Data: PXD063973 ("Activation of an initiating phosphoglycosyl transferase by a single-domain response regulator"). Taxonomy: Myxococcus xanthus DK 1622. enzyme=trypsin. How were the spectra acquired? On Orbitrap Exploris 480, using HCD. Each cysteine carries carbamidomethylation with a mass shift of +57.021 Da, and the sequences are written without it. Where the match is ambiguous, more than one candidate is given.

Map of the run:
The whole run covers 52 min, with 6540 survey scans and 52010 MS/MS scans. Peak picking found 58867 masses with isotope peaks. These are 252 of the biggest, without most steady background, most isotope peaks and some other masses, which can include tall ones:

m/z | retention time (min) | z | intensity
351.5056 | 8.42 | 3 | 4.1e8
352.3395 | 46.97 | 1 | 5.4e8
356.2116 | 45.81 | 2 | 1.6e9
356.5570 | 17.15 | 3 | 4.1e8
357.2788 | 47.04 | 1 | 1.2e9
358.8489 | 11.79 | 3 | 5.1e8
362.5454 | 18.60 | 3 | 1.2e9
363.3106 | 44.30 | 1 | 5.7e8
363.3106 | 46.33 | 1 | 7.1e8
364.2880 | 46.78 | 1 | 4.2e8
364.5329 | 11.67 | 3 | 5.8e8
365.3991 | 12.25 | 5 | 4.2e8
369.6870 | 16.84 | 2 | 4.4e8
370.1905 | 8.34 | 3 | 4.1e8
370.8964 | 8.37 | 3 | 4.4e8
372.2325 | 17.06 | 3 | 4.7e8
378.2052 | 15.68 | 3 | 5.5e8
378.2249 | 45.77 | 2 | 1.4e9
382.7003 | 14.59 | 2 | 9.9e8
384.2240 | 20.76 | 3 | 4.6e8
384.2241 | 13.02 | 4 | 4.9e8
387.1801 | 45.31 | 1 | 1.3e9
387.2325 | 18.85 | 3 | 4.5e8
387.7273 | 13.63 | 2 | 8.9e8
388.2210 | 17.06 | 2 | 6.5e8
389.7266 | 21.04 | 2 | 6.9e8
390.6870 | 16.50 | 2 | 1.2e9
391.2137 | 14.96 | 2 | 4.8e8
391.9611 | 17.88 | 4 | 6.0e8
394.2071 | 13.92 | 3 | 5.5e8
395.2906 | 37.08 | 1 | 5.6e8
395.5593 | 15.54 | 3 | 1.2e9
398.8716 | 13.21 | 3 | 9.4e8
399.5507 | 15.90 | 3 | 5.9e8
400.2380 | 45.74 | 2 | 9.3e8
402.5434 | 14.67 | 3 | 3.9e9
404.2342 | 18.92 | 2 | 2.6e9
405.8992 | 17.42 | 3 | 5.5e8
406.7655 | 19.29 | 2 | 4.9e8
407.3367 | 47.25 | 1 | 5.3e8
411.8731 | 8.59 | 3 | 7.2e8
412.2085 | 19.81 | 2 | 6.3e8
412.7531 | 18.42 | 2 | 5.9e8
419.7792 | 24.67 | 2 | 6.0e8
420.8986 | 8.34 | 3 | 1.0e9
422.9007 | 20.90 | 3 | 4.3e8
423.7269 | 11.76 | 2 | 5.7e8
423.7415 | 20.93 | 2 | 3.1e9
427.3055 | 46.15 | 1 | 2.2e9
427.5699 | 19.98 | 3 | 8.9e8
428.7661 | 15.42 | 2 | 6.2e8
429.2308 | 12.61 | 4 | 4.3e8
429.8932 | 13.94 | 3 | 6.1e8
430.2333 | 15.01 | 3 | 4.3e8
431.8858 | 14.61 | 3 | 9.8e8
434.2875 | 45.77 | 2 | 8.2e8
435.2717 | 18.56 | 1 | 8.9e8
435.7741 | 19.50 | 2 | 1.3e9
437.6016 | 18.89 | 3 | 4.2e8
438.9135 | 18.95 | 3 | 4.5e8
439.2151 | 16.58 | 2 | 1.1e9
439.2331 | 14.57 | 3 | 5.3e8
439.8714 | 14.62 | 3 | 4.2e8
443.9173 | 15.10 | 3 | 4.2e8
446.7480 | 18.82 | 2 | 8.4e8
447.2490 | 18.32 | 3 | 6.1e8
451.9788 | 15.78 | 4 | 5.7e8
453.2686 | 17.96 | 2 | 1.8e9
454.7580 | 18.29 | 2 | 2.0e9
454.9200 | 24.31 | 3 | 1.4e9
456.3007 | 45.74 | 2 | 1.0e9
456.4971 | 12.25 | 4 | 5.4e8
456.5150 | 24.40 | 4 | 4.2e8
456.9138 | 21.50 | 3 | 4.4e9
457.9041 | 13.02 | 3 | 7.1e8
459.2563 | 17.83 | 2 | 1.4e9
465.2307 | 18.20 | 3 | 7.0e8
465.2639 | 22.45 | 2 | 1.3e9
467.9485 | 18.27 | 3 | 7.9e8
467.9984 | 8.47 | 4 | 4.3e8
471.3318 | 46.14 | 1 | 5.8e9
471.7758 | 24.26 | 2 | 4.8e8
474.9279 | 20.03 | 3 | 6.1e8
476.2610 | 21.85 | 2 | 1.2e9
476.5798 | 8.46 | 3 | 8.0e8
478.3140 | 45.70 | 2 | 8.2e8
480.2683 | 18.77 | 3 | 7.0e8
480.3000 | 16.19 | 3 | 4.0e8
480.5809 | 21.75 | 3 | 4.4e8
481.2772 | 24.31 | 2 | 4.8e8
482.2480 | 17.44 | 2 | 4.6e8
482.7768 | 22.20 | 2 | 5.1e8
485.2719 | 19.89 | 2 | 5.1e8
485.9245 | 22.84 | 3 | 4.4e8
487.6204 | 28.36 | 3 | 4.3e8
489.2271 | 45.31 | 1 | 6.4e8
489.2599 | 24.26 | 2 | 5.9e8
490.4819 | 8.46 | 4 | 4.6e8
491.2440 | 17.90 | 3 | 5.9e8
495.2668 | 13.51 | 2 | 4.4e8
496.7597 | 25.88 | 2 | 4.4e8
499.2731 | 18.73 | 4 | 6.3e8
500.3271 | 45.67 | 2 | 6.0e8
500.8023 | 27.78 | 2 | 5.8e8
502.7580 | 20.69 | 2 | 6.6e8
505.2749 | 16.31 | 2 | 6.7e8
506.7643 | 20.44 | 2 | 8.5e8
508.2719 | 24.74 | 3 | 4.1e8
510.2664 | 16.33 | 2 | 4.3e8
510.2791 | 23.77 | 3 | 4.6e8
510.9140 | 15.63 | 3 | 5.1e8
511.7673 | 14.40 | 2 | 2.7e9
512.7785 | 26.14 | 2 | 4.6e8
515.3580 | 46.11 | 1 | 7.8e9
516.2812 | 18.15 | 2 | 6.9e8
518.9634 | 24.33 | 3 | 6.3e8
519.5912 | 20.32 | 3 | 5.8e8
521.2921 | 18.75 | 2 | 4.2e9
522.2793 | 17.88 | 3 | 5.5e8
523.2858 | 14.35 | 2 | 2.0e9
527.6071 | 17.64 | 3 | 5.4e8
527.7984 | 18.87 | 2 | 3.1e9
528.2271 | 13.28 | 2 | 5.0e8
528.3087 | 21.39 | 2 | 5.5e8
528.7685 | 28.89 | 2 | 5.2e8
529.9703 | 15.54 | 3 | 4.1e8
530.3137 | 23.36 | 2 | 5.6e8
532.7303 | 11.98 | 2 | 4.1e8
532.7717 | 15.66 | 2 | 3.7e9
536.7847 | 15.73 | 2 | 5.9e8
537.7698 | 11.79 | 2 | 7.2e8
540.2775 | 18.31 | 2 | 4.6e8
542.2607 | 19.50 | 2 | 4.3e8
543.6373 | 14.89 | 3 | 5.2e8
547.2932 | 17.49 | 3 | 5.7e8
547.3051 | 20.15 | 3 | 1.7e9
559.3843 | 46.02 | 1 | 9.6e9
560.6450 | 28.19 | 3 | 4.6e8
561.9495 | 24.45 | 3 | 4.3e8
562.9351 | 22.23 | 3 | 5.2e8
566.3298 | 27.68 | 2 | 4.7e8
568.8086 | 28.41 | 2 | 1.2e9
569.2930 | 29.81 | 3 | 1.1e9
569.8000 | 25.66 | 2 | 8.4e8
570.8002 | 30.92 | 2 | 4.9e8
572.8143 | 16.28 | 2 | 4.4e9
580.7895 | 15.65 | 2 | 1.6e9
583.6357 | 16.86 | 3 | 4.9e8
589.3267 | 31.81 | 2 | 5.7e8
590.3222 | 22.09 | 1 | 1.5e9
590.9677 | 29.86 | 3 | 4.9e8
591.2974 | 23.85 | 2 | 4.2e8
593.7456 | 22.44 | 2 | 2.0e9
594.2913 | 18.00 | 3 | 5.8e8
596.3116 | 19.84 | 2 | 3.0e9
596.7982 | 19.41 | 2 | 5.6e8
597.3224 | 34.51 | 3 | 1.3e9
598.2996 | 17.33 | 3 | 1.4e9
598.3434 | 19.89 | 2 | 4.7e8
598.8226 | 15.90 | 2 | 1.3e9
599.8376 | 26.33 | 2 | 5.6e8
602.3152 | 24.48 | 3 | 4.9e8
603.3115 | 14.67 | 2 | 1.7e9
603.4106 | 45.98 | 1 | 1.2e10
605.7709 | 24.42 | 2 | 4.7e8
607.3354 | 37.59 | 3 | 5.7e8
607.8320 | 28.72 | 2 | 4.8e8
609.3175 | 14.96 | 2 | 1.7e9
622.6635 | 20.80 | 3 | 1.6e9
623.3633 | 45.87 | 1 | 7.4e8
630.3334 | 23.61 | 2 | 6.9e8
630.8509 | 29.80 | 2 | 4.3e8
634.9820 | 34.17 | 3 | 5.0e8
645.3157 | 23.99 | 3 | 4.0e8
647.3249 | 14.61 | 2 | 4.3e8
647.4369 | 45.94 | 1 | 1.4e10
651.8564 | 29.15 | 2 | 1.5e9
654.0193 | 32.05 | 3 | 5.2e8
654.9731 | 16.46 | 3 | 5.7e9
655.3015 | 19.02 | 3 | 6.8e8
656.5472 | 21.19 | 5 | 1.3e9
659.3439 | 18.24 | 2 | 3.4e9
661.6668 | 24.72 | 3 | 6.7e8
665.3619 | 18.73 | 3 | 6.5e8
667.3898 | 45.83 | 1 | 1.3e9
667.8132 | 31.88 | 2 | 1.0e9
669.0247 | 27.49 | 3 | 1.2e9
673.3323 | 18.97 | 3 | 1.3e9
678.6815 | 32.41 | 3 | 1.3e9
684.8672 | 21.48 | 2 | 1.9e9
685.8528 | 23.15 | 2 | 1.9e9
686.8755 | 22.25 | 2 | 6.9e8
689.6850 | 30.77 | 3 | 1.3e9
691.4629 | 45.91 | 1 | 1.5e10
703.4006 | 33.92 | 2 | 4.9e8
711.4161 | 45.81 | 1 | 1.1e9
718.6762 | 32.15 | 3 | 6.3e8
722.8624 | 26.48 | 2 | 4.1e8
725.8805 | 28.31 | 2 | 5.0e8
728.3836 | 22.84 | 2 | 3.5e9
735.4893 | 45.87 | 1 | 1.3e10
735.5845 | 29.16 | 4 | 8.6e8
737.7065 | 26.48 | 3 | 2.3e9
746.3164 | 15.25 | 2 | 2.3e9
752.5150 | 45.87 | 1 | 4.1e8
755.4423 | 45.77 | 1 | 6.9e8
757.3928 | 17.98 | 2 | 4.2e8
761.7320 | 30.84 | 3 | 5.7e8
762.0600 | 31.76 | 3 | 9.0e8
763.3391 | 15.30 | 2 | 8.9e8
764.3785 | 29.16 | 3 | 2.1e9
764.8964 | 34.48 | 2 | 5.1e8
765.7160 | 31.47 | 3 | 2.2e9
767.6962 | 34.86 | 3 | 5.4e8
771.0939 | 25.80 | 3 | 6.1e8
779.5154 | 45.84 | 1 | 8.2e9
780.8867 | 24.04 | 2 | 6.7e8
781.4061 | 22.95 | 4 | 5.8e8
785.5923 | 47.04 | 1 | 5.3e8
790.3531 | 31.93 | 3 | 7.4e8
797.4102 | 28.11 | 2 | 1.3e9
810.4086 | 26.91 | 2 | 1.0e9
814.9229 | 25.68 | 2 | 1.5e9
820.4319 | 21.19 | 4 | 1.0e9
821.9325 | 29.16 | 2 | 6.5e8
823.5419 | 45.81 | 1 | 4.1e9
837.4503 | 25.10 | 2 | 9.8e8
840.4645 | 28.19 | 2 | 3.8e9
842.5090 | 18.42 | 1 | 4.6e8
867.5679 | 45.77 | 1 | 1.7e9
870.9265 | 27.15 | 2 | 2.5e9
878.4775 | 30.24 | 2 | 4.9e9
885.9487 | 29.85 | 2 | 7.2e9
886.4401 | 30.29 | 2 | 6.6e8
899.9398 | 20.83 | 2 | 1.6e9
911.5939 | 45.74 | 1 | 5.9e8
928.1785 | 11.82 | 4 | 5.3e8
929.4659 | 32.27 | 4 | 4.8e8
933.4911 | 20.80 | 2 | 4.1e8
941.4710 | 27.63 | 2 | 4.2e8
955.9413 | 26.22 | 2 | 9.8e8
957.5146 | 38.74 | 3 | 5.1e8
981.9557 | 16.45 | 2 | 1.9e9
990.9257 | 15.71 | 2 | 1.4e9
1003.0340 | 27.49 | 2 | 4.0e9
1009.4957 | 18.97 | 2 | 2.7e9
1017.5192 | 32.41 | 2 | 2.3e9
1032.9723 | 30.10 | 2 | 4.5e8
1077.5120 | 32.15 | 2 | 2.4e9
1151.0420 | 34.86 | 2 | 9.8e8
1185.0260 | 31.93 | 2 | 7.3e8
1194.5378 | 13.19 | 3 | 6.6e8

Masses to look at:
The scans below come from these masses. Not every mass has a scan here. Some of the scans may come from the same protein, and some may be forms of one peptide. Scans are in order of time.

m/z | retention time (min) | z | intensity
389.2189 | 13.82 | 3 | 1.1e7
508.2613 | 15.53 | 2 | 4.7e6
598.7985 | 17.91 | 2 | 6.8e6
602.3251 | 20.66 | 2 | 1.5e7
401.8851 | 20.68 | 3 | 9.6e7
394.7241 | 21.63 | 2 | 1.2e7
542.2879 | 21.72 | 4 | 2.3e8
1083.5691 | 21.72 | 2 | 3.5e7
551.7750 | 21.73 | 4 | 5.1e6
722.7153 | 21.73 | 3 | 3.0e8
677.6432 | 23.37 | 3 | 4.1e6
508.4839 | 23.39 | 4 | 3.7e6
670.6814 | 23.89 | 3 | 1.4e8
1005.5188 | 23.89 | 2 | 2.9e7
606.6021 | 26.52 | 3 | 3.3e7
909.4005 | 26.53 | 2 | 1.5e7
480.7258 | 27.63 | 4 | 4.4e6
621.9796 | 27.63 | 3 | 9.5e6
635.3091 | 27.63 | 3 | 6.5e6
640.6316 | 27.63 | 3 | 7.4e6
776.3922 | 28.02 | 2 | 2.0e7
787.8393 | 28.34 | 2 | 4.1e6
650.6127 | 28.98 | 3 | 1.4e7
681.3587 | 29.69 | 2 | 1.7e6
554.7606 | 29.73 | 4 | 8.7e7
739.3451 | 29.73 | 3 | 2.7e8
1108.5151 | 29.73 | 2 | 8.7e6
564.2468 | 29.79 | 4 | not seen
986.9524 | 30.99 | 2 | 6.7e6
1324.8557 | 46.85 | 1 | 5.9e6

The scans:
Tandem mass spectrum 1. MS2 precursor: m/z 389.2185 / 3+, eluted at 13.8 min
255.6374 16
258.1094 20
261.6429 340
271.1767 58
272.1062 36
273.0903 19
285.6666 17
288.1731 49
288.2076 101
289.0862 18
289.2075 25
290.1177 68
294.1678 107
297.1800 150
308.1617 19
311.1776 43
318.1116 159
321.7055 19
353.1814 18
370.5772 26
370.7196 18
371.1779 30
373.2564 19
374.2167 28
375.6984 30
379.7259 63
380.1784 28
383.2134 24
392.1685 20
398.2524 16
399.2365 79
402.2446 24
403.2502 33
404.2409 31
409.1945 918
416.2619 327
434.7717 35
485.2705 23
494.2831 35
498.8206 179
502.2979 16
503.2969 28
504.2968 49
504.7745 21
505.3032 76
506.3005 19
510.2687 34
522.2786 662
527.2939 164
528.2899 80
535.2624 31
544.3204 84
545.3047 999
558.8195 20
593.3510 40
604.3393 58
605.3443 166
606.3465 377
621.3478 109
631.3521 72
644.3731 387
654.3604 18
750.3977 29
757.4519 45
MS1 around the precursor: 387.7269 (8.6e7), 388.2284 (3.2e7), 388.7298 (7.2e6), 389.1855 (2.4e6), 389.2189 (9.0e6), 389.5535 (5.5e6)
Peptide call: RHDLVEQLR
Match confidence: 0.99
Lower-ranked matches: none in contention
From: Ribosome hibernation promoting factor (yfiA, Q1DDE8)
What each peak is:
internal EQ: 258.11
b4 2+: 261.64
y2-NH3: 271.18
b2: 294.17
b5 2+: 311.18
y6-NH3 2+: 370.72
b6 2+: 375.70
precursor-H2O 3+: 383.21
b3-NH3: 392.17
y3-H2O: 398.25
y3-NH3: 399.24
b3: 409.19
y3: 416.26
a4: 494.28
b4: 522.28
y4-H2O: 527.29
y4: 545.30
a5: 593.35
b5: 621.35
y5: 644.37
y6: 757.45

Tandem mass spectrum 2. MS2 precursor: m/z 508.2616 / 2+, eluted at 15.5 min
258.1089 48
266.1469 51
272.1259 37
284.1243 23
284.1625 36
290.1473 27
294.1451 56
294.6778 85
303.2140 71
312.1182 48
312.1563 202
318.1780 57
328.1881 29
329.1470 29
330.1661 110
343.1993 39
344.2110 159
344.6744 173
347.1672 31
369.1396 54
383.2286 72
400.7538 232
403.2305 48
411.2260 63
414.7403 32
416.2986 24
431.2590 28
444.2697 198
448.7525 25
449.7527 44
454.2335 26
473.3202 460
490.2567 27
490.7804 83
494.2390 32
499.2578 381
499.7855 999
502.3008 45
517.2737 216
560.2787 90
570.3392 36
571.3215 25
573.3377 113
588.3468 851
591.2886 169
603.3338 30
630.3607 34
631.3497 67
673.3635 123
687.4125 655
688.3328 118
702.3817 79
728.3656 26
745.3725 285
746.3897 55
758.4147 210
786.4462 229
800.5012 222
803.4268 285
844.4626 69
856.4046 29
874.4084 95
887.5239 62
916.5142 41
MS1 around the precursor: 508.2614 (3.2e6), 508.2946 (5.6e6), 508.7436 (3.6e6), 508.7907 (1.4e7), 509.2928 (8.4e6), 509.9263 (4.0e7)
Peptide call: EQQINLDR
Match confidence: 0.90
Lower-ranked matches: none in contention
From: ER-bound oxygenase mpaB/mpaB'/Rubber oxygenase catalytic domain-containing protein (BHS09_10215, A0AAE6FXR7)
What each peak is:
b2: 258.11
y2: 290.15
b3-NH3: 369.14
y3: 403.23
b4: 499.26
y4: 517.27
y5: 630.36
y6: 758.41
Likely interfering peptide: VLTEAAINGK/2 at m/z 508.29, with y3 318.18, y4 431.26, y5 502.30, y6 573.34, y7 702.38, y8 803.43, y9 916.51

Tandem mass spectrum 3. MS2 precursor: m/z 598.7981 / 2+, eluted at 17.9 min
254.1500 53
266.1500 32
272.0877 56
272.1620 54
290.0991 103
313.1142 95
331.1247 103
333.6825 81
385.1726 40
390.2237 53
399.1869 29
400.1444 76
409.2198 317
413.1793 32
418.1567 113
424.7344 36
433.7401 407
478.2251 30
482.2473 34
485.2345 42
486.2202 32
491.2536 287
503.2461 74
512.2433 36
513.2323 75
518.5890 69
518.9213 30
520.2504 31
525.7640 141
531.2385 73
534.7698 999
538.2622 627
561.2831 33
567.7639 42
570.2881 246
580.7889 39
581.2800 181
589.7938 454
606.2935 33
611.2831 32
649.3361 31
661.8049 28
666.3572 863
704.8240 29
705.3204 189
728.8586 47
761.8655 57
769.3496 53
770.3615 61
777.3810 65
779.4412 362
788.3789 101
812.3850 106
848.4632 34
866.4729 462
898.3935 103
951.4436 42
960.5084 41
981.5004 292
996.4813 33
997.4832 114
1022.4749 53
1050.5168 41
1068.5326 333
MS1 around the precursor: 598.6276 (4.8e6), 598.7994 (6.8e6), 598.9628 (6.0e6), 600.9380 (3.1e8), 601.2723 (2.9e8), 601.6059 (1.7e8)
Peptide call: GASDSLKEYAR
Match confidence: 0.99
Lower-ranked matches: none in contention
From: Ribosome hibernation promoting factor (yfiA, Q1DDE8)
What each peak is:
internal SDS-H2O: 272.09
internal SDS: 290.10
b4-H2O: 313.11
b4: 331.12
y5 2+: 333.68
y6 2+: 390.22
b5-H2O: 400.14
y3: 409.22
b5: 418.16
y7-H2O 2+: 424.73
y7 2+: 433.74
y8-H2O 2+: 482.25
y8 2+: 491.25
a6: 503.25
b6-H2O: 513.23
y4-H2O: 520.25
y9-H2O 2+: 525.76
b6: 531.24
y9 2+: 534.77
y4: 538.26
y10-H2O 2+: 561.28
y10 2+: 570.29
precursor-H2O 2+: 589.79
y5-NH3: 649.34
y5: 666.36
b8-H2O: 770.36
y6: 779.44
b8: 788.38
y7-H2O: 848.46
y7: 866.47
b9: 951.44
y8: 981.50
b10: 1022.47
y9-H2O: 1050.52
y9: 1068.53

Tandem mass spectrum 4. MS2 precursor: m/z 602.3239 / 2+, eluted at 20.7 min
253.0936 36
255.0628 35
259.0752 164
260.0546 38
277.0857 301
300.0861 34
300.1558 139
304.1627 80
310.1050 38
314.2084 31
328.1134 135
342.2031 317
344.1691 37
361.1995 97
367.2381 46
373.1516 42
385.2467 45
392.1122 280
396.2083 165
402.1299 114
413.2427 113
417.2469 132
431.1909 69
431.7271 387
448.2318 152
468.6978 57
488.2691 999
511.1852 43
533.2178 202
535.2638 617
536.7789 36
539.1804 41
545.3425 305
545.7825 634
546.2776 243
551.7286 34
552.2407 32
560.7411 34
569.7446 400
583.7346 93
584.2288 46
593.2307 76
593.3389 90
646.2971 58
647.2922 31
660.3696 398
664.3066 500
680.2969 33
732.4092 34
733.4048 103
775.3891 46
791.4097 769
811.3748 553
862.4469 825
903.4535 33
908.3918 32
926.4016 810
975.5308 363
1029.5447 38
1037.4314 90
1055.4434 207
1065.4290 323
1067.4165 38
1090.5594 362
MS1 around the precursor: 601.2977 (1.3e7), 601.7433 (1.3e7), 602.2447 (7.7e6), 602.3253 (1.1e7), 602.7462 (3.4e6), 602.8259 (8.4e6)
Peptide call: IDLAMDKIER
Match confidence: 0.99
Lower-ranked matches: none in contention
From: Ribosome hibernation promoting factor (yfiA, Q1DDE8)
What each peak is:
internal DLA: 300.16
y2: 304.16
a3: 314.21
b3: 342.20
a4: 385.25
y6 2+: 396.21
b4: 413.24
y3: 417.25
y7 2+: 431.73
y8 2+: 488.27
y9-H2O 2+: 536.78
y4: 545.34
y9 2+: 545.78
y5: 660.37
y6: 791.41
y7: 862.45
y8: 975.53
y9: 1090.56

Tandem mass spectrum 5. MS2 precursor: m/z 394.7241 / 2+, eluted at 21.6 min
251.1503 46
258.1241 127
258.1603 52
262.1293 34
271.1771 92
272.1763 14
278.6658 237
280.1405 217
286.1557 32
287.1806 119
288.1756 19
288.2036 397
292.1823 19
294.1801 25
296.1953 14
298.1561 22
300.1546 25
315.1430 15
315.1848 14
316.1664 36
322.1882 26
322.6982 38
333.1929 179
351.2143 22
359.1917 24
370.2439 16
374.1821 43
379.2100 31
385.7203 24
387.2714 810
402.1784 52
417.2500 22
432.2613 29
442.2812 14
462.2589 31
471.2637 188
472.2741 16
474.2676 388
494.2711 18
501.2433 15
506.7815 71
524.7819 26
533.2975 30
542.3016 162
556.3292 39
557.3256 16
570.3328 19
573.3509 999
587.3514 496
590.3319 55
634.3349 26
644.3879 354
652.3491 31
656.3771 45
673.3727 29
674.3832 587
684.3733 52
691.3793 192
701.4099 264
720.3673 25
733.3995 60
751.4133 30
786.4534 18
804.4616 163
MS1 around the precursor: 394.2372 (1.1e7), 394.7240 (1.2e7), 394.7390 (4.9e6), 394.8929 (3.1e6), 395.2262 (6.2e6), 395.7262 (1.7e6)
Peptide call: SGAWVLR
Match confidence: 0.98
Lower-ranked matches: none in contention
From: Ribosome hibernation promoting factor (yfiA, Q1DDE8)
What each peak is:
internal AW: 258.12
internal WV-CO: 258.16
y2-NH3: 271.18
y4-NH3 2+: 278.67
internal WV: 286.16
y4 2+: 287.18
y2: 288.20
internal GAW: 315.14
y5 2+: 322.70
y3-NH3: 370.24
a4: 374.18
precursor-H2O 2+: 385.72
y3: 387.27
b4: 402.18
b5: 501.24
y4-NH3: 556.33
y4: 573.35
y5: 644.39
y6: 701.41

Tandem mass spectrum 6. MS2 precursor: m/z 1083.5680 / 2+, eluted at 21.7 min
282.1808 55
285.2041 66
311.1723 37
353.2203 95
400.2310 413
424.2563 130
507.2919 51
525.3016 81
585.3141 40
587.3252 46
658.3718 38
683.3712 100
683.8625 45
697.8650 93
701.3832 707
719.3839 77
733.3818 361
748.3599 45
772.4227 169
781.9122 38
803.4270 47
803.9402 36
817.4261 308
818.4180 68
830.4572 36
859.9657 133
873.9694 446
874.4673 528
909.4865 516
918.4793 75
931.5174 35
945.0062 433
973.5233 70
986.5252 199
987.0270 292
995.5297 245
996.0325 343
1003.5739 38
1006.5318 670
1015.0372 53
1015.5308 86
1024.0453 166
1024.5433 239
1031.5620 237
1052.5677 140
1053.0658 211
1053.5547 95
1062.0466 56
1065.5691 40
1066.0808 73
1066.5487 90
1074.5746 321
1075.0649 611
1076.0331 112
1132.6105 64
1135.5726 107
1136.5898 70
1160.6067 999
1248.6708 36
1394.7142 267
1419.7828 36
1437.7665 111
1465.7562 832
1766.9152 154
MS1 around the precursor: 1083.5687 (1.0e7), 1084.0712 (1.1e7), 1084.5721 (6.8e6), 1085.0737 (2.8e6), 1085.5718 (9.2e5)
Peptide call: RKDGQYGLIEPHAPAIAATGT
Match confidence: 0.99
Lower-ranked matches: none in contention
From: Ribosome hibernation promoting factor (yfiA, Q1DDE8)
What each peak is:
internal PAI: 282.18
b2: 285.20
internal APAI: 353.22
b3: 400.23
internal PAIAA: 424.26
internal PAIAAT: 525.30
b5: 585.31
y8-H2O: 683.37
b12 2+: 697.87
y8: 701.38
b13 2+: 733.38
y9: 772.42
b14 2+: 781.91
b15 2+: 817.43
b16 2+: 873.97
b16 2+ isotope: 874.47
y10: 909.49
b8: 918.48
b18 2+: 945.01
b19-H2O 2+: 986.53
b19-NH3 2+: 987.03
b19 2+: 995.53
b19 2+ isotope: 996.03
a9: 1003.57
y11: 1006.53
b20-H2O 2+: 1015.04
b20-NH3 2+: 1015.53
b20 2+: 1024.05
b20 2+ isotope: 1024.54
b9: 1031.56
precursor-H2O 2+: 1074.57
precursor-NH3 2+: 1075.06
a10: 1132.61
y12: 1135.57
b10: 1160.61
y13: 1248.67
b12: 1394.71
a13: 1437.77
b13: 1465.76
y18: 1766.92

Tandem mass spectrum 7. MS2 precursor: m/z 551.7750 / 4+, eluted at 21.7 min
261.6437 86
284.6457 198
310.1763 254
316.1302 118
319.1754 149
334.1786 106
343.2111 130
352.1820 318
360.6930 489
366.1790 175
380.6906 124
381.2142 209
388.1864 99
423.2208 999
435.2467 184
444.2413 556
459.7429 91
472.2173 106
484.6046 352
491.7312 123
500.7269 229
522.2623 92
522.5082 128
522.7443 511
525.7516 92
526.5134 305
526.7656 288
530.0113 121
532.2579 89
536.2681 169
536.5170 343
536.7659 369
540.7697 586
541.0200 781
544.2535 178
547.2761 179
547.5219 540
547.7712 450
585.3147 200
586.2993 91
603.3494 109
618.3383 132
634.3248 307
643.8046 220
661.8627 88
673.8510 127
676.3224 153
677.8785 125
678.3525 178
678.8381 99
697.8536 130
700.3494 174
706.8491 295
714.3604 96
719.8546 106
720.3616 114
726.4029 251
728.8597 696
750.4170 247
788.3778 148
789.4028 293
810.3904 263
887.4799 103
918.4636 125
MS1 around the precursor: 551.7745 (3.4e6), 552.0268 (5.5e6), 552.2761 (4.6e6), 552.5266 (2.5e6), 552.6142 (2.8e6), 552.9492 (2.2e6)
Peptide call: unidentified

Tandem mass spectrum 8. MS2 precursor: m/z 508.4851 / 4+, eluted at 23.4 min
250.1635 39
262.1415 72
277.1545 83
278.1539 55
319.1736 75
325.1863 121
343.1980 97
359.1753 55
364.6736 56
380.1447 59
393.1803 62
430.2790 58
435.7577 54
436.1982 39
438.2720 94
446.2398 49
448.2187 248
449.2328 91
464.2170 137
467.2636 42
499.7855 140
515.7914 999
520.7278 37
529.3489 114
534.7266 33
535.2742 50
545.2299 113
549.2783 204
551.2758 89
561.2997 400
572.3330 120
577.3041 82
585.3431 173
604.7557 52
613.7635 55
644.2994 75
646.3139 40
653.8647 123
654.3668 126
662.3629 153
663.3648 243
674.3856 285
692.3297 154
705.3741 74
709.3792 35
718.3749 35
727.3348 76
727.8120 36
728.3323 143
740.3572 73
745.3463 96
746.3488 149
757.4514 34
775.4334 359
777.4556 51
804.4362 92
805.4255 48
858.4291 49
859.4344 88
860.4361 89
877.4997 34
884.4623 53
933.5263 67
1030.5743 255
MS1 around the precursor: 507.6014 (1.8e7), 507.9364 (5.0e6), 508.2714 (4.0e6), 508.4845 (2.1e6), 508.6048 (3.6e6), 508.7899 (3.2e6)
Peptide call: GRDKSDDMYASIDLAMDK
Match confidence: 0.90
Lower-ranked matches: none in contention
From: Ribosome hibernation promoting factor (yfiA, Q1DDE8)
What each peak is:
y2: 262.14
y3: 393.18
y4: 464.22
b9 2+: 534.73
y5: 577.30
b11-H2O 2+: 604.76
b11 2+: 613.76
y6: 692.33
b13 2+: 727.81
y7: 805.43
Likely interfering peptide: REGSDVTIITWSR/3 at m/z 507.27, with b5 545.23, y4 549.28, b6 644.30, y5 662.36, b7 745.35, b8 858.43

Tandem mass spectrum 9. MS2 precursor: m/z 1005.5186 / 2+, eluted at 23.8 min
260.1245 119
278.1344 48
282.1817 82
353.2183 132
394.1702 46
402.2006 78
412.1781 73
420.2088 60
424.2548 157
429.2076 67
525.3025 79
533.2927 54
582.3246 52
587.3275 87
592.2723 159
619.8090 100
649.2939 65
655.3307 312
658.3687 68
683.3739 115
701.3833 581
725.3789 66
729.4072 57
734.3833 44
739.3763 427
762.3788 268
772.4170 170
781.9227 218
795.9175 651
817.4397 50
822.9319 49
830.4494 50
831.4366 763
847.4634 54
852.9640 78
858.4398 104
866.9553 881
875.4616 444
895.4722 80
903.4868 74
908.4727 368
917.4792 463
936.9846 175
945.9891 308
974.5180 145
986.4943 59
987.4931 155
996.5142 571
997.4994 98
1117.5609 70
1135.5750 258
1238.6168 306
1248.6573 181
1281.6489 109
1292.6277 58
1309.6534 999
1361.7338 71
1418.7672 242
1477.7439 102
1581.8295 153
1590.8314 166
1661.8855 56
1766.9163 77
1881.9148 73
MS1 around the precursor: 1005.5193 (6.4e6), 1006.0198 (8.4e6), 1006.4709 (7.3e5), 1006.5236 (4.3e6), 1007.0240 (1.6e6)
Relative to scan 6, this peptide measures about 156.10 Da lighter. Recurring here: scan 6's y8, y9, y12, y13 and y18. Shifted by that mass, divided by the ion's charge: that scan's b5 to 429.21 (b4 here), b8 to 762.38 (b7 here), b9 to 875.46 (b8 here), b12 to 1238.62 (b11 here), b12 2+ to 619.81 (b11 2+ here).
Peptide call: KDGQYGLIEPHAPAIAATGT
Match confidence: 0.99
Lower-ranked matches: none in contention
From: Ribosome hibernation promoting factor (yfiA, Q1DDE8)
What each peak is:
y3-H2O: 260.12
y3: 278.13
internal PAI: 282.18
internal APAI: 353.22
y5-H2O: 402.20
b4-NH3: 412.18
y5: 420.21
internal PAIAA: 424.25
b4: 429.21
internal PAIAAT: 525.30
y6: 533.29
internal PHAPAI: 587.33
b5: 592.27
b11 2+: 619.81
b6: 649.29
b12 2+: 655.33
y8-H2O: 683.37
y8: 701.38
a7: 734.38
b14 2+: 739.38
b7: 762.38
y9: 772.42
b15 2+: 795.92
b16 2+: 831.44
a8: 847.46
b8-NH3: 858.44
b17 2+: 866.96
b8: 875.46
b18-H2O 2+: 908.47
b18 2+: 917.48
b19-H2O 2+: 936.98
b19 2+: 945.99
b9-H2O: 986.49
precursor-H2O 2+: 996.51
y12-H2O: 1117.56
y12: 1135.58
b11: 1238.62
y13: 1248.66
b12-NH3: 1292.63
b12: 1309.65
y14: 1361.73
y15: 1418.77
b14: 1477.74
y16: 1581.83
b15: 1590.83
y18: 1766.92

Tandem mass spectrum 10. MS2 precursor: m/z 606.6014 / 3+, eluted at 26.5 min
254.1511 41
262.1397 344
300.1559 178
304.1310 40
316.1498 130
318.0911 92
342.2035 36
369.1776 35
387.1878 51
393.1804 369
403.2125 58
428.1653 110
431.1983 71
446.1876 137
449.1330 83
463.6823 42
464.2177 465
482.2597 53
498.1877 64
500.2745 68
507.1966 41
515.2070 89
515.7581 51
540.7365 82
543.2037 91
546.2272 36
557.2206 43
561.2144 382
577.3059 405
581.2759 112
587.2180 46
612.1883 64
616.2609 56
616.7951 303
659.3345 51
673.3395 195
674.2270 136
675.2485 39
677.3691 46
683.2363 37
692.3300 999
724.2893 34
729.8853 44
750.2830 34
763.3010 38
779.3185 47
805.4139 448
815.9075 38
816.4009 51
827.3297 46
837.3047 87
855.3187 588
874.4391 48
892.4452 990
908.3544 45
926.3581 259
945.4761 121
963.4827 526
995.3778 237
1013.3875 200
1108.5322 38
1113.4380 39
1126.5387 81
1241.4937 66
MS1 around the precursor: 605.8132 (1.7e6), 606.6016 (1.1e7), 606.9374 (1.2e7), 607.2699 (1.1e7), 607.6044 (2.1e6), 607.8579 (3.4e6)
Compared with scan 8, this peptide measures about 213.13 Da lighter. The peaks in common include scan 8's y2, y3, y4, y5, y6 and y7. Shifted by that mass, divided by the ion's charge: scan 8's b9 2+ to 428.17 (b7 2+ here), b11 2+ to 507.20 (b9 2+ here).
Peptide call: DKSDDMYASIDLAMDK
Match confidence: 0.99
Lower-ranked matches: none in contention
From: Ribosome hibernation promoting factor (yfiA, Q1DDE8)
What each peak is:
y2: 262.14
internal DLA: 300.16
internal SID: 316.15
internal SDD: 318.09
internal IDL: 342.20
internal ASID: 387.19
y3: 393.18
y7 2+: 403.21
b7 2+: 428.17
internal DLAM: 431.20
b4: 446.19
internal SDDM: 449.13
b8 2+: 463.68
y4: 464.22
b9-H2O 2+: 498.19
b9 2+: 507.20
b5-H2O: 543.20
b5: 561.21
y5: 577.31
y6: 692.33
y14-NH3 2+: 779.32
y7: 805.41
a7: 827.33
b7-H2O: 837.30
b7: 855.32
y8-H2O: 874.44
y8: 892.45
b8-H2O: 908.35
b8: 926.36
y9-H2O: 945.48
y9: 963.48
b9-H2O: 995.38
b9: 1013.39
y10-H2O: 1108.53
y10: 1126.54
b11: 1241.49

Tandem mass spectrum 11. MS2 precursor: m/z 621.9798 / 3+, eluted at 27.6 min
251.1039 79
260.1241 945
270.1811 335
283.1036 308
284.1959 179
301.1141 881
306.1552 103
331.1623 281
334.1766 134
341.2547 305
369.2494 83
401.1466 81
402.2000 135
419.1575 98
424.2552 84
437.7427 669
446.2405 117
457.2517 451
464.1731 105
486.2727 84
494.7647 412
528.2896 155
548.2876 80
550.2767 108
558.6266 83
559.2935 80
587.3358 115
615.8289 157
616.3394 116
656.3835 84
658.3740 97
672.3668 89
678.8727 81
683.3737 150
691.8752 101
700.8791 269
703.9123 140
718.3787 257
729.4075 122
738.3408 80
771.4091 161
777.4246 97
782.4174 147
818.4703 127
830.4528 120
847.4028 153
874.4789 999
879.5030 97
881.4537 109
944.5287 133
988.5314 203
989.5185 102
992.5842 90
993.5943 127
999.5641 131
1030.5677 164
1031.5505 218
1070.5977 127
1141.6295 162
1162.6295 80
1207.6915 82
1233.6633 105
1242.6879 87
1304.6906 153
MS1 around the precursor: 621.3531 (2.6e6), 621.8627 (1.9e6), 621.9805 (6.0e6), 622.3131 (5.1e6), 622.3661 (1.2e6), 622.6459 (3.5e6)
Peptide call: DGQYGLIEPHAPAIAAT[-18.0106]GT
Match confidence: 0.50
Lower-ranked matches: DGQYGLIEPHAPAIAATGT[-18.0106] (0.35)
The fragments leave the site open.
From: Ribosome hibernation promoting factor (yfiA, Q1DDE8)
What each peak is (top candidate):
y3: 260.12
b3-H2O: 283.10
internal GLI: 284.20
b3: 301.11
internal PHA: 306.16
y4: 331.16
internal YGL: 334.18
y5: 402.20
internal PAIAA: 424.26
y10 2+: 446.24
b4: 464.17
y11 2+: 494.76
y12-H2O 2+: 550.28
y12 2+: 559.29
internal PHAPAI: 587.34
y13 2+: 615.83
y14 2+: 672.37
y8: 683.37
y15-H2O 2+: 691.88
y15 2+: 700.88
y16 2+: 782.42
y11: 988.53

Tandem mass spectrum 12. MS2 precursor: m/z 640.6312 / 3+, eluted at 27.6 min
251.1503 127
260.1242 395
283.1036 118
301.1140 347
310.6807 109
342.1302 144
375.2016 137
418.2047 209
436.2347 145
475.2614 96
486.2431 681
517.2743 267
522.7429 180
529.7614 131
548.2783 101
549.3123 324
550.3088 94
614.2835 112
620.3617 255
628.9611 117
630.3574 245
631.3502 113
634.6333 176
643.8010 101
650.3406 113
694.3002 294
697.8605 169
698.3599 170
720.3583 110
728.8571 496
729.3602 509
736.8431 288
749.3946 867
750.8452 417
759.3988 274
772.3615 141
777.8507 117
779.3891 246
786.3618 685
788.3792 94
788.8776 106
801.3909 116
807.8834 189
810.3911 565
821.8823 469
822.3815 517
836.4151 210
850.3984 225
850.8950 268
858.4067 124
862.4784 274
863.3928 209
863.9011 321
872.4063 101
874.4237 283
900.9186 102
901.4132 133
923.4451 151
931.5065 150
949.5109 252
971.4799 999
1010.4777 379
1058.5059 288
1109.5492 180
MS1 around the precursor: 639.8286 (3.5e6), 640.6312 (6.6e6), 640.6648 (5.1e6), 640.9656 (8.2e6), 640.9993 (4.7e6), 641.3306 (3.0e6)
Relative to scan 9, the neutral mass is about 90.15 Da lighter. Shifted by that mass, divided by the ion's charge: scan 9's b14 2+ to 694.30 (b13 2+ here), b15 2+ to 750.85 (b14 2+ here), b16 2+ to 786.36 (b15 2+ here), b17 2+ to 821.88 (b16 2+ here), b18 2+ to 872.41 (b17 2+ here).
Peptide call: DGQYGLIEPHAPAIAATGT and a calcium ion in place of two protons (+37.947 Da), position not fixed by the fragments
Match confidence: 0.90
Lower-ranked matches: none in contention
From: Ribosome hibernation promoting factor (yfiA, Q1DDE8)
What each peak is:
y3-H2O: 260.12
b3-H2O: 283.10
b3: 301.11
precursor-H2O 3+: 634.63
y13 2+: 643.80
b13 2+: 694.30
y15 2+: 728.86
b7-H2O: 729.36
b14 2+: 750.85
b15-NH3 2+: 777.85
b15 2+: 786.36
y16-H2O 2+: 801.39
y16 2+: 810.39
b16 2+: 821.88
b16 2+ isotope: 822.38
b17-H2O 2+: 863.39
b17-NH3 2+: 863.90
b17 2+: 872.41
y17 2+: 874.42
b18 2+: 900.92
b18 2+ isotope: 901.41

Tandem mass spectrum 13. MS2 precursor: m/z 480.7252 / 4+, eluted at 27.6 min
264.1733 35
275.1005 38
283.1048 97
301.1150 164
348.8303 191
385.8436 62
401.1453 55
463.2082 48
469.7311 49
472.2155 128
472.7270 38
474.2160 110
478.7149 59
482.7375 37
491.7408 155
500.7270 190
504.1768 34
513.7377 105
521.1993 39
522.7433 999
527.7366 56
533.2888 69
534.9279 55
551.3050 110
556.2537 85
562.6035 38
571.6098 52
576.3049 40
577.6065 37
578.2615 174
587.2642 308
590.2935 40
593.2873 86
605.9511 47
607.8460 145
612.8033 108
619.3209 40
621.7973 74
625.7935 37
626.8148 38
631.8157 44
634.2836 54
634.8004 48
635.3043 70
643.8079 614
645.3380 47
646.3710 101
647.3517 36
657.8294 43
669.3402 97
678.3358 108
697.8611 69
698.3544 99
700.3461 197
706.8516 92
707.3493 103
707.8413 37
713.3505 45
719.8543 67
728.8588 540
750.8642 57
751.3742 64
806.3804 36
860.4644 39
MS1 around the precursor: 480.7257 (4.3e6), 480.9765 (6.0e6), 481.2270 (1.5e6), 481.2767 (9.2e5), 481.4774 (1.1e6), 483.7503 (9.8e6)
Peptide call: not identified

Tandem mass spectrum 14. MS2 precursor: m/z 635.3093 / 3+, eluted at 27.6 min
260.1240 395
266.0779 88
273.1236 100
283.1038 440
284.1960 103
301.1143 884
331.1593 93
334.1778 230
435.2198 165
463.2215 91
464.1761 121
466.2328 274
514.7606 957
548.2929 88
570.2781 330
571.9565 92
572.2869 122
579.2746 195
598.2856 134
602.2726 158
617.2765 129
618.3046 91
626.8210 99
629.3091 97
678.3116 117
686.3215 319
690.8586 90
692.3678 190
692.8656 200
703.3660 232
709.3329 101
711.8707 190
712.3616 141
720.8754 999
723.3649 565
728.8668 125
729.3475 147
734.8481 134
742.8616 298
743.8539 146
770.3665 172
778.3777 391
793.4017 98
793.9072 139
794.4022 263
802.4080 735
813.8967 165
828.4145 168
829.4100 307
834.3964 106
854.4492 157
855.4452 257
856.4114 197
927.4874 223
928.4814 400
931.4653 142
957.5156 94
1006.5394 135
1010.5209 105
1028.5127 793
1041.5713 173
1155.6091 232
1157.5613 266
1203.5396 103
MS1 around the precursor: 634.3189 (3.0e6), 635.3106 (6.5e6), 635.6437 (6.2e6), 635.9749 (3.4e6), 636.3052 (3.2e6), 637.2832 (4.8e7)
Peptide call: none found

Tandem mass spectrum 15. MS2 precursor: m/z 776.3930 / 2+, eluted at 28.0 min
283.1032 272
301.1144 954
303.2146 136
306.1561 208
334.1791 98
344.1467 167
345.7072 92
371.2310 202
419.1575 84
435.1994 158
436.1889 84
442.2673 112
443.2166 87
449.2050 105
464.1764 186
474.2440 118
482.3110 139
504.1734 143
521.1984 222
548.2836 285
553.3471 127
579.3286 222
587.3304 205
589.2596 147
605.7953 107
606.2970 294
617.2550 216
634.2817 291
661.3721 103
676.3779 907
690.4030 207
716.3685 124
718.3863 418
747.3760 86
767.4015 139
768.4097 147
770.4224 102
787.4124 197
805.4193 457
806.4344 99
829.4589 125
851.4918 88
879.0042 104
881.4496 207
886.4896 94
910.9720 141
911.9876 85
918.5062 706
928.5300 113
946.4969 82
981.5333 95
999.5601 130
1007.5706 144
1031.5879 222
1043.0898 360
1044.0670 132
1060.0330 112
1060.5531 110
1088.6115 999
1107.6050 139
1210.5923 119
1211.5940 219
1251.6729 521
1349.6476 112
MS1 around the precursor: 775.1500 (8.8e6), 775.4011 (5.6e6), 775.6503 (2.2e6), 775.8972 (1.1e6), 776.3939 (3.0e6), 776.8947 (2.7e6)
Peptide call: DGQYGLIEPHAPAIA
Match confidence: 0.99
Lower-ranked matches: none in contention
From: Ribosome hibernation promoting factor (yfiA, Q1DDE8)
What each peak is:
b3-H2O: 283.10
b3: 301.11
internal PHA: 306.16
internal YGL: 334.18
y4: 371.23
internal EPHA: 435.20
y5: 442.27
b4: 464.18
internal PHAPA: 474.24
b5-NH3: 504.17
b5: 521.20
y6: 579.33
internal PHAPAI: 587.33
b6-NH3: 617.26
b6: 634.28
y7: 676.38
b7: 747.38
y8-H2O: 787.41
y8: 805.42
y9: 918.51
y10: 1031.59
y11: 1088.61
y12: 1251.67
b13: 1349.65

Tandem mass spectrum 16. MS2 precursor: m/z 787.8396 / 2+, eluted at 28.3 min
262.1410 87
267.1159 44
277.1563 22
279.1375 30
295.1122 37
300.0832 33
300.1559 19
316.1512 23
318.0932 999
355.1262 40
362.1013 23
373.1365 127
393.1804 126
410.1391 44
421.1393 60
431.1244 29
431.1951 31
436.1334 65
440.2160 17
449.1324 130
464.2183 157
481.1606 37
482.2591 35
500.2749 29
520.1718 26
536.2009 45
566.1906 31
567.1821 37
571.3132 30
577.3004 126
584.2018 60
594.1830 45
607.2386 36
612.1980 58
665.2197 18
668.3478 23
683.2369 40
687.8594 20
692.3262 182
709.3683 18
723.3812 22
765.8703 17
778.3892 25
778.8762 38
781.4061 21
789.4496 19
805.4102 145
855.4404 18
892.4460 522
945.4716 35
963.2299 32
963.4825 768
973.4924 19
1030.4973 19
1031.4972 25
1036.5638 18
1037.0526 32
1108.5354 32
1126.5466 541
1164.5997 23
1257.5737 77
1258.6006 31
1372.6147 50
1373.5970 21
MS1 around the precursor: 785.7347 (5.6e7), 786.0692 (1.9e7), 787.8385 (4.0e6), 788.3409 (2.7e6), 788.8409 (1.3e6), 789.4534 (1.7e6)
Against scan 10, this peptide measures about 243.12 Da lighter. Shared peaks include scan 10's y3, y4, y5, y6, y7, y8, y9 and y10. Moved by the same mass: scan 10's b5 to 318.09 (b3 here), b7 to 612.20 (b5 here), b8 to 683.24 (b6 here).
Peptide call: SDDMYASIDLAMDK
Match confidence: 0.99
Lower-ranked matches: none in contention
From: Ribosome hibernation promoting factor (yfiA, Q1DDE8)
What each peak is:
y2: 262.14
internal MY-CO: 267.12
internal MY: 295.11
b3-H2O: 300.08
internal DLA: 300.16
internal SID: 316.15
b3: 318.09
internal DDM: 362.10
y3: 393.18
internal DMY: 410.14
a4: 421.14
b4-H2O: 431.12
internal DLAM: 431.20
b4: 449.13
y4: 464.22
y5: 577.30
a5: 584.20
b5-H2O: 594.18
b5: 612.20
b6-H2O: 665.22
b6: 683.24
y6: 692.33
y7: 805.41
y8: 892.45
y9-H2O: 945.47
y9: 963.48
y10-H2O: 1108.54
y10: 1126.55
y12: 1372.61

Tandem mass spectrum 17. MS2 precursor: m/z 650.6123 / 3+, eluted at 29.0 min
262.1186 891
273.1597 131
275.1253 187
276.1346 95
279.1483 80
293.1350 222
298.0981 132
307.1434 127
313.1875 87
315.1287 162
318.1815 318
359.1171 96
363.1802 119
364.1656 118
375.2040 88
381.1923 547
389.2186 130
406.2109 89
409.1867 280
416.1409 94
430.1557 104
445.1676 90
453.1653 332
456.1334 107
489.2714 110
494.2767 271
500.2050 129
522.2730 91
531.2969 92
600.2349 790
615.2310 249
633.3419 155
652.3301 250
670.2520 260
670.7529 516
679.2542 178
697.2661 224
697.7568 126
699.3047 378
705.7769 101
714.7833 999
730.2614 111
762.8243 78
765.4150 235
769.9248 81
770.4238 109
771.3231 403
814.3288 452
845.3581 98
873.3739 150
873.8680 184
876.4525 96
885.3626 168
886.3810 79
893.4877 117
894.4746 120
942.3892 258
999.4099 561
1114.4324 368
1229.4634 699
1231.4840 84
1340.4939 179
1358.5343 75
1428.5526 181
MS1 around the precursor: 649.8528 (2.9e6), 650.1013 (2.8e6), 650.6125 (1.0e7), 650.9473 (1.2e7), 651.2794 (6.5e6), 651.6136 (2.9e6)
Peptide call: no peptide assigned

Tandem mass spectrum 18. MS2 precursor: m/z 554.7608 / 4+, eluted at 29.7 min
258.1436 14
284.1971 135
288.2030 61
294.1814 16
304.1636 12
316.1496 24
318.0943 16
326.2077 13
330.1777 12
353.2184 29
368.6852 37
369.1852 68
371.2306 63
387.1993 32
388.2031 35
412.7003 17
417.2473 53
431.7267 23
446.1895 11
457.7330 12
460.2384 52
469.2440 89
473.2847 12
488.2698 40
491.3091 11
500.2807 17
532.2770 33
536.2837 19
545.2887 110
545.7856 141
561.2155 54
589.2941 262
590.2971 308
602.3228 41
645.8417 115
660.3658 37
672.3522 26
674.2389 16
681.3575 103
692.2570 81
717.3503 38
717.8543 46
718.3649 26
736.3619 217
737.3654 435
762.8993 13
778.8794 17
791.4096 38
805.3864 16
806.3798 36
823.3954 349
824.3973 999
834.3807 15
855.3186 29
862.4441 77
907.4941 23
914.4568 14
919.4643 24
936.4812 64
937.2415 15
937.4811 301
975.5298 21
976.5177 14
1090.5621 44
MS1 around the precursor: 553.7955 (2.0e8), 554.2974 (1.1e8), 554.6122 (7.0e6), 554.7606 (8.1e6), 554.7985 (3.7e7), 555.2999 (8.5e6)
Compared with scan 10, this peptide measures about 398.23 Da heavier. Recurring here: scan 10's b4, b5 and b7. Moved by the same mass: scan 10's y2 to 660.37 (y5 here), y3 to 791.41 (y6 here), y4 to 862.44 (y7 here), y5 to 975.53 (y8 here), y6 to 1090.56 (y9 here).
Peptide call: DKSDDMYASIDLAMDKIER
Match confidence: 0.99
Lower-ranked matches: none in contention
From: Ribosome hibernation promoting factor (yfiA, Q1DDE8)
What each peak is:
y2: 304.16
y6-H2O 2+: 387.20
y3: 417.25
y7 2+: 431.73
b4: 446.19
y8 2+: 488.27
y9 2+: 545.79
b5: 561.22
y10 2+: 602.32
y11 2+: 645.84
y5: 660.37
y12-H2O 2+: 672.35
b6-H2O: 674.24
y12 2+: 681.36
b6: 692.26
y13 2+: 762.90
y6: 791.41
b7: 855.32
y7: 862.44
y8: 975.53
y9: 1090.56
Likely interfering peptide: GLLSFGDEIR/2 at m/z 553.80, with b3 284.20, y2 288.20, b4 371.23, y4 532.28, y5 589.29, y6 736.36, y7 823.40, y8 936.48

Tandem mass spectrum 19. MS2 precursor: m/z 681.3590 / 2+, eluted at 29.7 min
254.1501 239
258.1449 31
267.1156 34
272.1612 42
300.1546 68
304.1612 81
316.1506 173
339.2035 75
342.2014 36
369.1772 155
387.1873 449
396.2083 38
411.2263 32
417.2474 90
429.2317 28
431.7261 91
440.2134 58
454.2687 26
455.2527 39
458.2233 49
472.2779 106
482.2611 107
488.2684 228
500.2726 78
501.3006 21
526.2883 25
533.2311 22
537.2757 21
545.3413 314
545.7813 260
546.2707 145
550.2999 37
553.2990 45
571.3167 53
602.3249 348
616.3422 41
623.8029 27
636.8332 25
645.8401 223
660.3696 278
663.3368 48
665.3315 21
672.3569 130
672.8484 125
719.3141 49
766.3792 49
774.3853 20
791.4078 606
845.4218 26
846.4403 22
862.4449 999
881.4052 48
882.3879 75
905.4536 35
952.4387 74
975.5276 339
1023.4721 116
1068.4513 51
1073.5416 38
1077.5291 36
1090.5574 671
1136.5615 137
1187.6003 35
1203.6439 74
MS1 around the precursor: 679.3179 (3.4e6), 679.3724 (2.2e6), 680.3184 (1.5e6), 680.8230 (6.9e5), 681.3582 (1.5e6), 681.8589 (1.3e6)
Compared with scan 4, the neutral mass is about 158.07 Da heavier. Shared peaks include scan 4's y6, y6 2+, y7, y7 2+, y8, y8 2+, y9 and y9 2+. Shifted by that mass: that scan's b3 to 500.27 (b5 here).
Peptide call: ASIDLAMDKIER
Match confidence: 0.99
Lower-ranked matches: none in contention
From: Ribosome hibernation promoting factor (yfiA, Q1DDE8)
What each peak is:
b3-H2O: 254.15
b3: 272.16
internal DLA: 300.15
y2: 304.16
internal SID: 316.15
internal IDL: 342.20
b4-H2O: 369.18
b4: 387.19
y6 2+: 396.21
y3: 417.25
internal SIDL: 429.23
y7 2+: 431.73
a5: 472.28
b5-H2O: 482.26
y8 2+: 488.27
b5: 500.27
y4: 545.34
y9 2+: 545.78
b6-H2O: 553.30
y10 2+: 602.32
y11-H2O 2+: 636.83
y11 2+: 645.84
y5: 660.37
precursor-H2O 2+: 672.36
precursor-NH3 2+: 672.85
y6-NH3: 774.39
y6: 791.41
y7-NH3: 845.42
y7: 862.44
y8: 975.53
y9-NH3: 1073.54
y9: 1090.56
b11: 1187.60
y10: 1203.64

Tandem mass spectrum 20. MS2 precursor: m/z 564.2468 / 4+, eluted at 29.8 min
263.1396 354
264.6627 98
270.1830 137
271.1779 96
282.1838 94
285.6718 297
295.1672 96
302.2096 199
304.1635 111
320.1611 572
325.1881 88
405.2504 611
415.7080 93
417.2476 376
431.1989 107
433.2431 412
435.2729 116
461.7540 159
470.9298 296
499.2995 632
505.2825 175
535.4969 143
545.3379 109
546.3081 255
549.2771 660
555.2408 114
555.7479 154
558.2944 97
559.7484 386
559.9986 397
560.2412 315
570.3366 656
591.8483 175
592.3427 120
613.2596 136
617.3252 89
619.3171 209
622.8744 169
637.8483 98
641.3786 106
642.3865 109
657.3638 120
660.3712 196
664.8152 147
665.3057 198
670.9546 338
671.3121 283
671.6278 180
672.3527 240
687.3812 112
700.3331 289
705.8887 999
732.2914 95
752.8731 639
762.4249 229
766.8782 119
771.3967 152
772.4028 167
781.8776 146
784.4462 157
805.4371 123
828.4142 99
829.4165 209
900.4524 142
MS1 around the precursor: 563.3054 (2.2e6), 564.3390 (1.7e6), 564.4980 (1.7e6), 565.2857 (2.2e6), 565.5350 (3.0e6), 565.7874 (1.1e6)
Against scan 18, the neutral mass is about 37.94 Da heavier. Recurring here: that scan's y2, y3 and y5. Shifted by that mass, divided by the ion's charge: that scan's y11 2+ to 664.82, y12 2+ to 700.33, y13 2+ to 781.88.
Peptide call: DKSDDMYASIDLAMDKIER and a calcium ion in place of two protons (+37.947 Da), position not fixed by the fragments
Match confidence: 0.90
Lower-ranked matches: none in contention
From: Ribosome hibernation promoting factor (yfiA, Q1DDE8)
What each peak is:
y4-NH3 2+: 264.66
y2: 304.16
y3: 417.25
y18 4+: 535.50
y4: 545.34
y9-H2O 2+: 555.75
precursor-H2O 4+: 559.75
precursor-NH3 4+: 560.00
b16 3+: 613.26
y5: 660.37
y11 2+: 664.82
y17 3+: 670.95
y12 2+: 700.33
b13 2+: 732.29
y13 2+: 781.88

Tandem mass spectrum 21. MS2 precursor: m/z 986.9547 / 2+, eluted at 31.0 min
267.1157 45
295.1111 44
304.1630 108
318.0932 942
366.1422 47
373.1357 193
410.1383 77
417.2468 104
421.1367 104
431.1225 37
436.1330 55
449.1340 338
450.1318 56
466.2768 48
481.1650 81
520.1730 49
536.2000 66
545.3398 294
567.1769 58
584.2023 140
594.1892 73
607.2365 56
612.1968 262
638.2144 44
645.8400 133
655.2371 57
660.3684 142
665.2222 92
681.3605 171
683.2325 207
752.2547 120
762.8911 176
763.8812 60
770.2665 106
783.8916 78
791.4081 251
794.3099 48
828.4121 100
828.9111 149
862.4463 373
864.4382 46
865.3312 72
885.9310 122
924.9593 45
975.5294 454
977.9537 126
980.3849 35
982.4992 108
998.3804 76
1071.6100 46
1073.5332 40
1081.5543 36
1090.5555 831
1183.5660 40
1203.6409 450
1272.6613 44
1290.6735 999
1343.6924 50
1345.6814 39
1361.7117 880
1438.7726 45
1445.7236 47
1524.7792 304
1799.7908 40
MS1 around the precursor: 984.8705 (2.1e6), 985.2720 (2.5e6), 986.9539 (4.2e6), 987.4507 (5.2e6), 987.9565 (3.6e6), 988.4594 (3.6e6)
Against scan 18, the neutral mass is about 243.12 Da lighter. Recurring here: scan 18's y5, y6, y7, y8, y9, y11 2+, y12 2+ and y13 2+. Shifted by that mass: that scan's b5 to 318.09 (b3 here), b6 to 449.13 (b4 here), b7 to 612.20 (b5 here).
Peptide call: SDDMYASIDLAMDKIER
Match confidence: 0.99
Lower-ranked matches: none in contention
From: Ribosome hibernation promoting factor (yfiA, Q1DDE8)
What each peak is:
internal MY-CO: 267.12
internal MY: 295.11
y2: 304.16
b3: 318.09
internal DMY: 410.14
y3: 417.25
a4: 421.14
b4-H2O: 431.12
b4: 449.13
y4: 545.34
a5: 584.20
b5-H2O: 594.19
b5: 612.20
y11 2+: 645.84
a6: 655.24
y5: 660.37
b6-H2O: 665.22
y12 2+: 681.36
b6: 683.23
b7-H2O: 752.25
y13 2+: 762.89
b7: 770.27
y6: 791.41
y14 2+: 828.41
y14 2+ isotope: 828.91
y7: 862.45
y15 2+: 885.93
y8: 975.53
precursor-H2O 2+: 977.95
b9: 998.38
y9-NH3: 1073.53
y9: 1090.56
y10: 1203.64
y11-H2O: 1272.66
y11: 1290.67
y12-H2O: 1343.69
y12: 1361.71
y13: 1524.78

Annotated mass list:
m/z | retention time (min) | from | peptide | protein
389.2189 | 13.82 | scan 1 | RHDLVEQLR | yfiA
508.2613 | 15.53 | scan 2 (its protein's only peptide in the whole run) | EQQINLDR | ER-bound oxygenase mpaB/mpaB'/Rubber oxygenase catalytic domain-containing protein (A0AAE6FXR7) (rests on one peptide)
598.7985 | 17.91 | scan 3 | GASDSLKEYAR | yfiA
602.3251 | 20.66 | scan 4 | IDLAMDKIER | yfiA
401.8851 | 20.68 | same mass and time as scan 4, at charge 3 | IDLAMDKIER | yfiA
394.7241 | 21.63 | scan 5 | SGAWVLR | yfiA
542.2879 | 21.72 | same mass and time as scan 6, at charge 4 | RKDGQYGLIEPHAPAIAATGT | yfiA
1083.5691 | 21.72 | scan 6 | RKDGQYGLIEPHAPAIAATGT | yfiA
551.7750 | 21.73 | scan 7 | unknown | -
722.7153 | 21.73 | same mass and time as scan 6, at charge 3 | RKDGQYGLIEPHAPAIAATGT | yfiA
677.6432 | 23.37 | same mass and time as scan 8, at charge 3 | GRDKSDDMYASIDLAMDK | yfiA
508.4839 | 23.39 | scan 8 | GRDKSDDMYASIDLAMDK | yfiA
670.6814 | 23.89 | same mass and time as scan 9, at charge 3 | KDGQYGLIEPHAPAIAATGT | yfiA
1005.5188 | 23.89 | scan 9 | KDGQYGLIEPHAPAIAATGT | yfiA
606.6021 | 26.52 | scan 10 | DKSDDMYASIDLAMDK | yfiA
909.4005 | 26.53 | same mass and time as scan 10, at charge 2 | DKSDDMYASIDLAMDK | yfiA
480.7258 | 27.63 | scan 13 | unknown | -
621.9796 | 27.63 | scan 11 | DGQYGLIEPHAPAIAAT[-18.0106]GT (site uncertain) | yfiA
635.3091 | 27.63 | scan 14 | unknown | -
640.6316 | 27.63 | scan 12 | DGQYGLIEPHAPAIAATGT with a calcium ion in place of two protons (+37.947 Da) (unlocalised) | yfiA
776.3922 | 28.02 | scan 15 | DGQYGLIEPHAPAIA | yfiA
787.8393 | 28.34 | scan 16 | SDDMYASIDLAMDK | yfiA
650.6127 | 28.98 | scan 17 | unknown | -
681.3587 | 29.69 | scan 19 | ASIDLAMDKIER | yfiA
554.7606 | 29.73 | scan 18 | DKSDDMYASIDLAMDKIER | yfiA
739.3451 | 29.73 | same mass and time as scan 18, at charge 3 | DKSDDMYASIDLAMDKIER | yfiA
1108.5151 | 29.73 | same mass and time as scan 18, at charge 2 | DKSDDMYASIDLAMDKIER | yfiA
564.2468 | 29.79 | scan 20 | DKSDDMYASIDLAMDKIER and a calcium ion in place of two protons (+37.947 Da), position not fixed by the fragments | yfiA
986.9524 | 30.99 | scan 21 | SDDMYASIDLAMDKIER | yfiA
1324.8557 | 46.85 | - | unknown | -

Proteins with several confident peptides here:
- Scans 1, 3, 4, 5, 6, 8, 9, 10, 11, 12, 15, 16, 18, 19, 20 and 21: 14 peptides of Ribosome hibernation promoting factor (yfiA, Q1DDE8). These scans cover residues 11-21, 56-83, 104-112 and 201-221 of its 221 residues.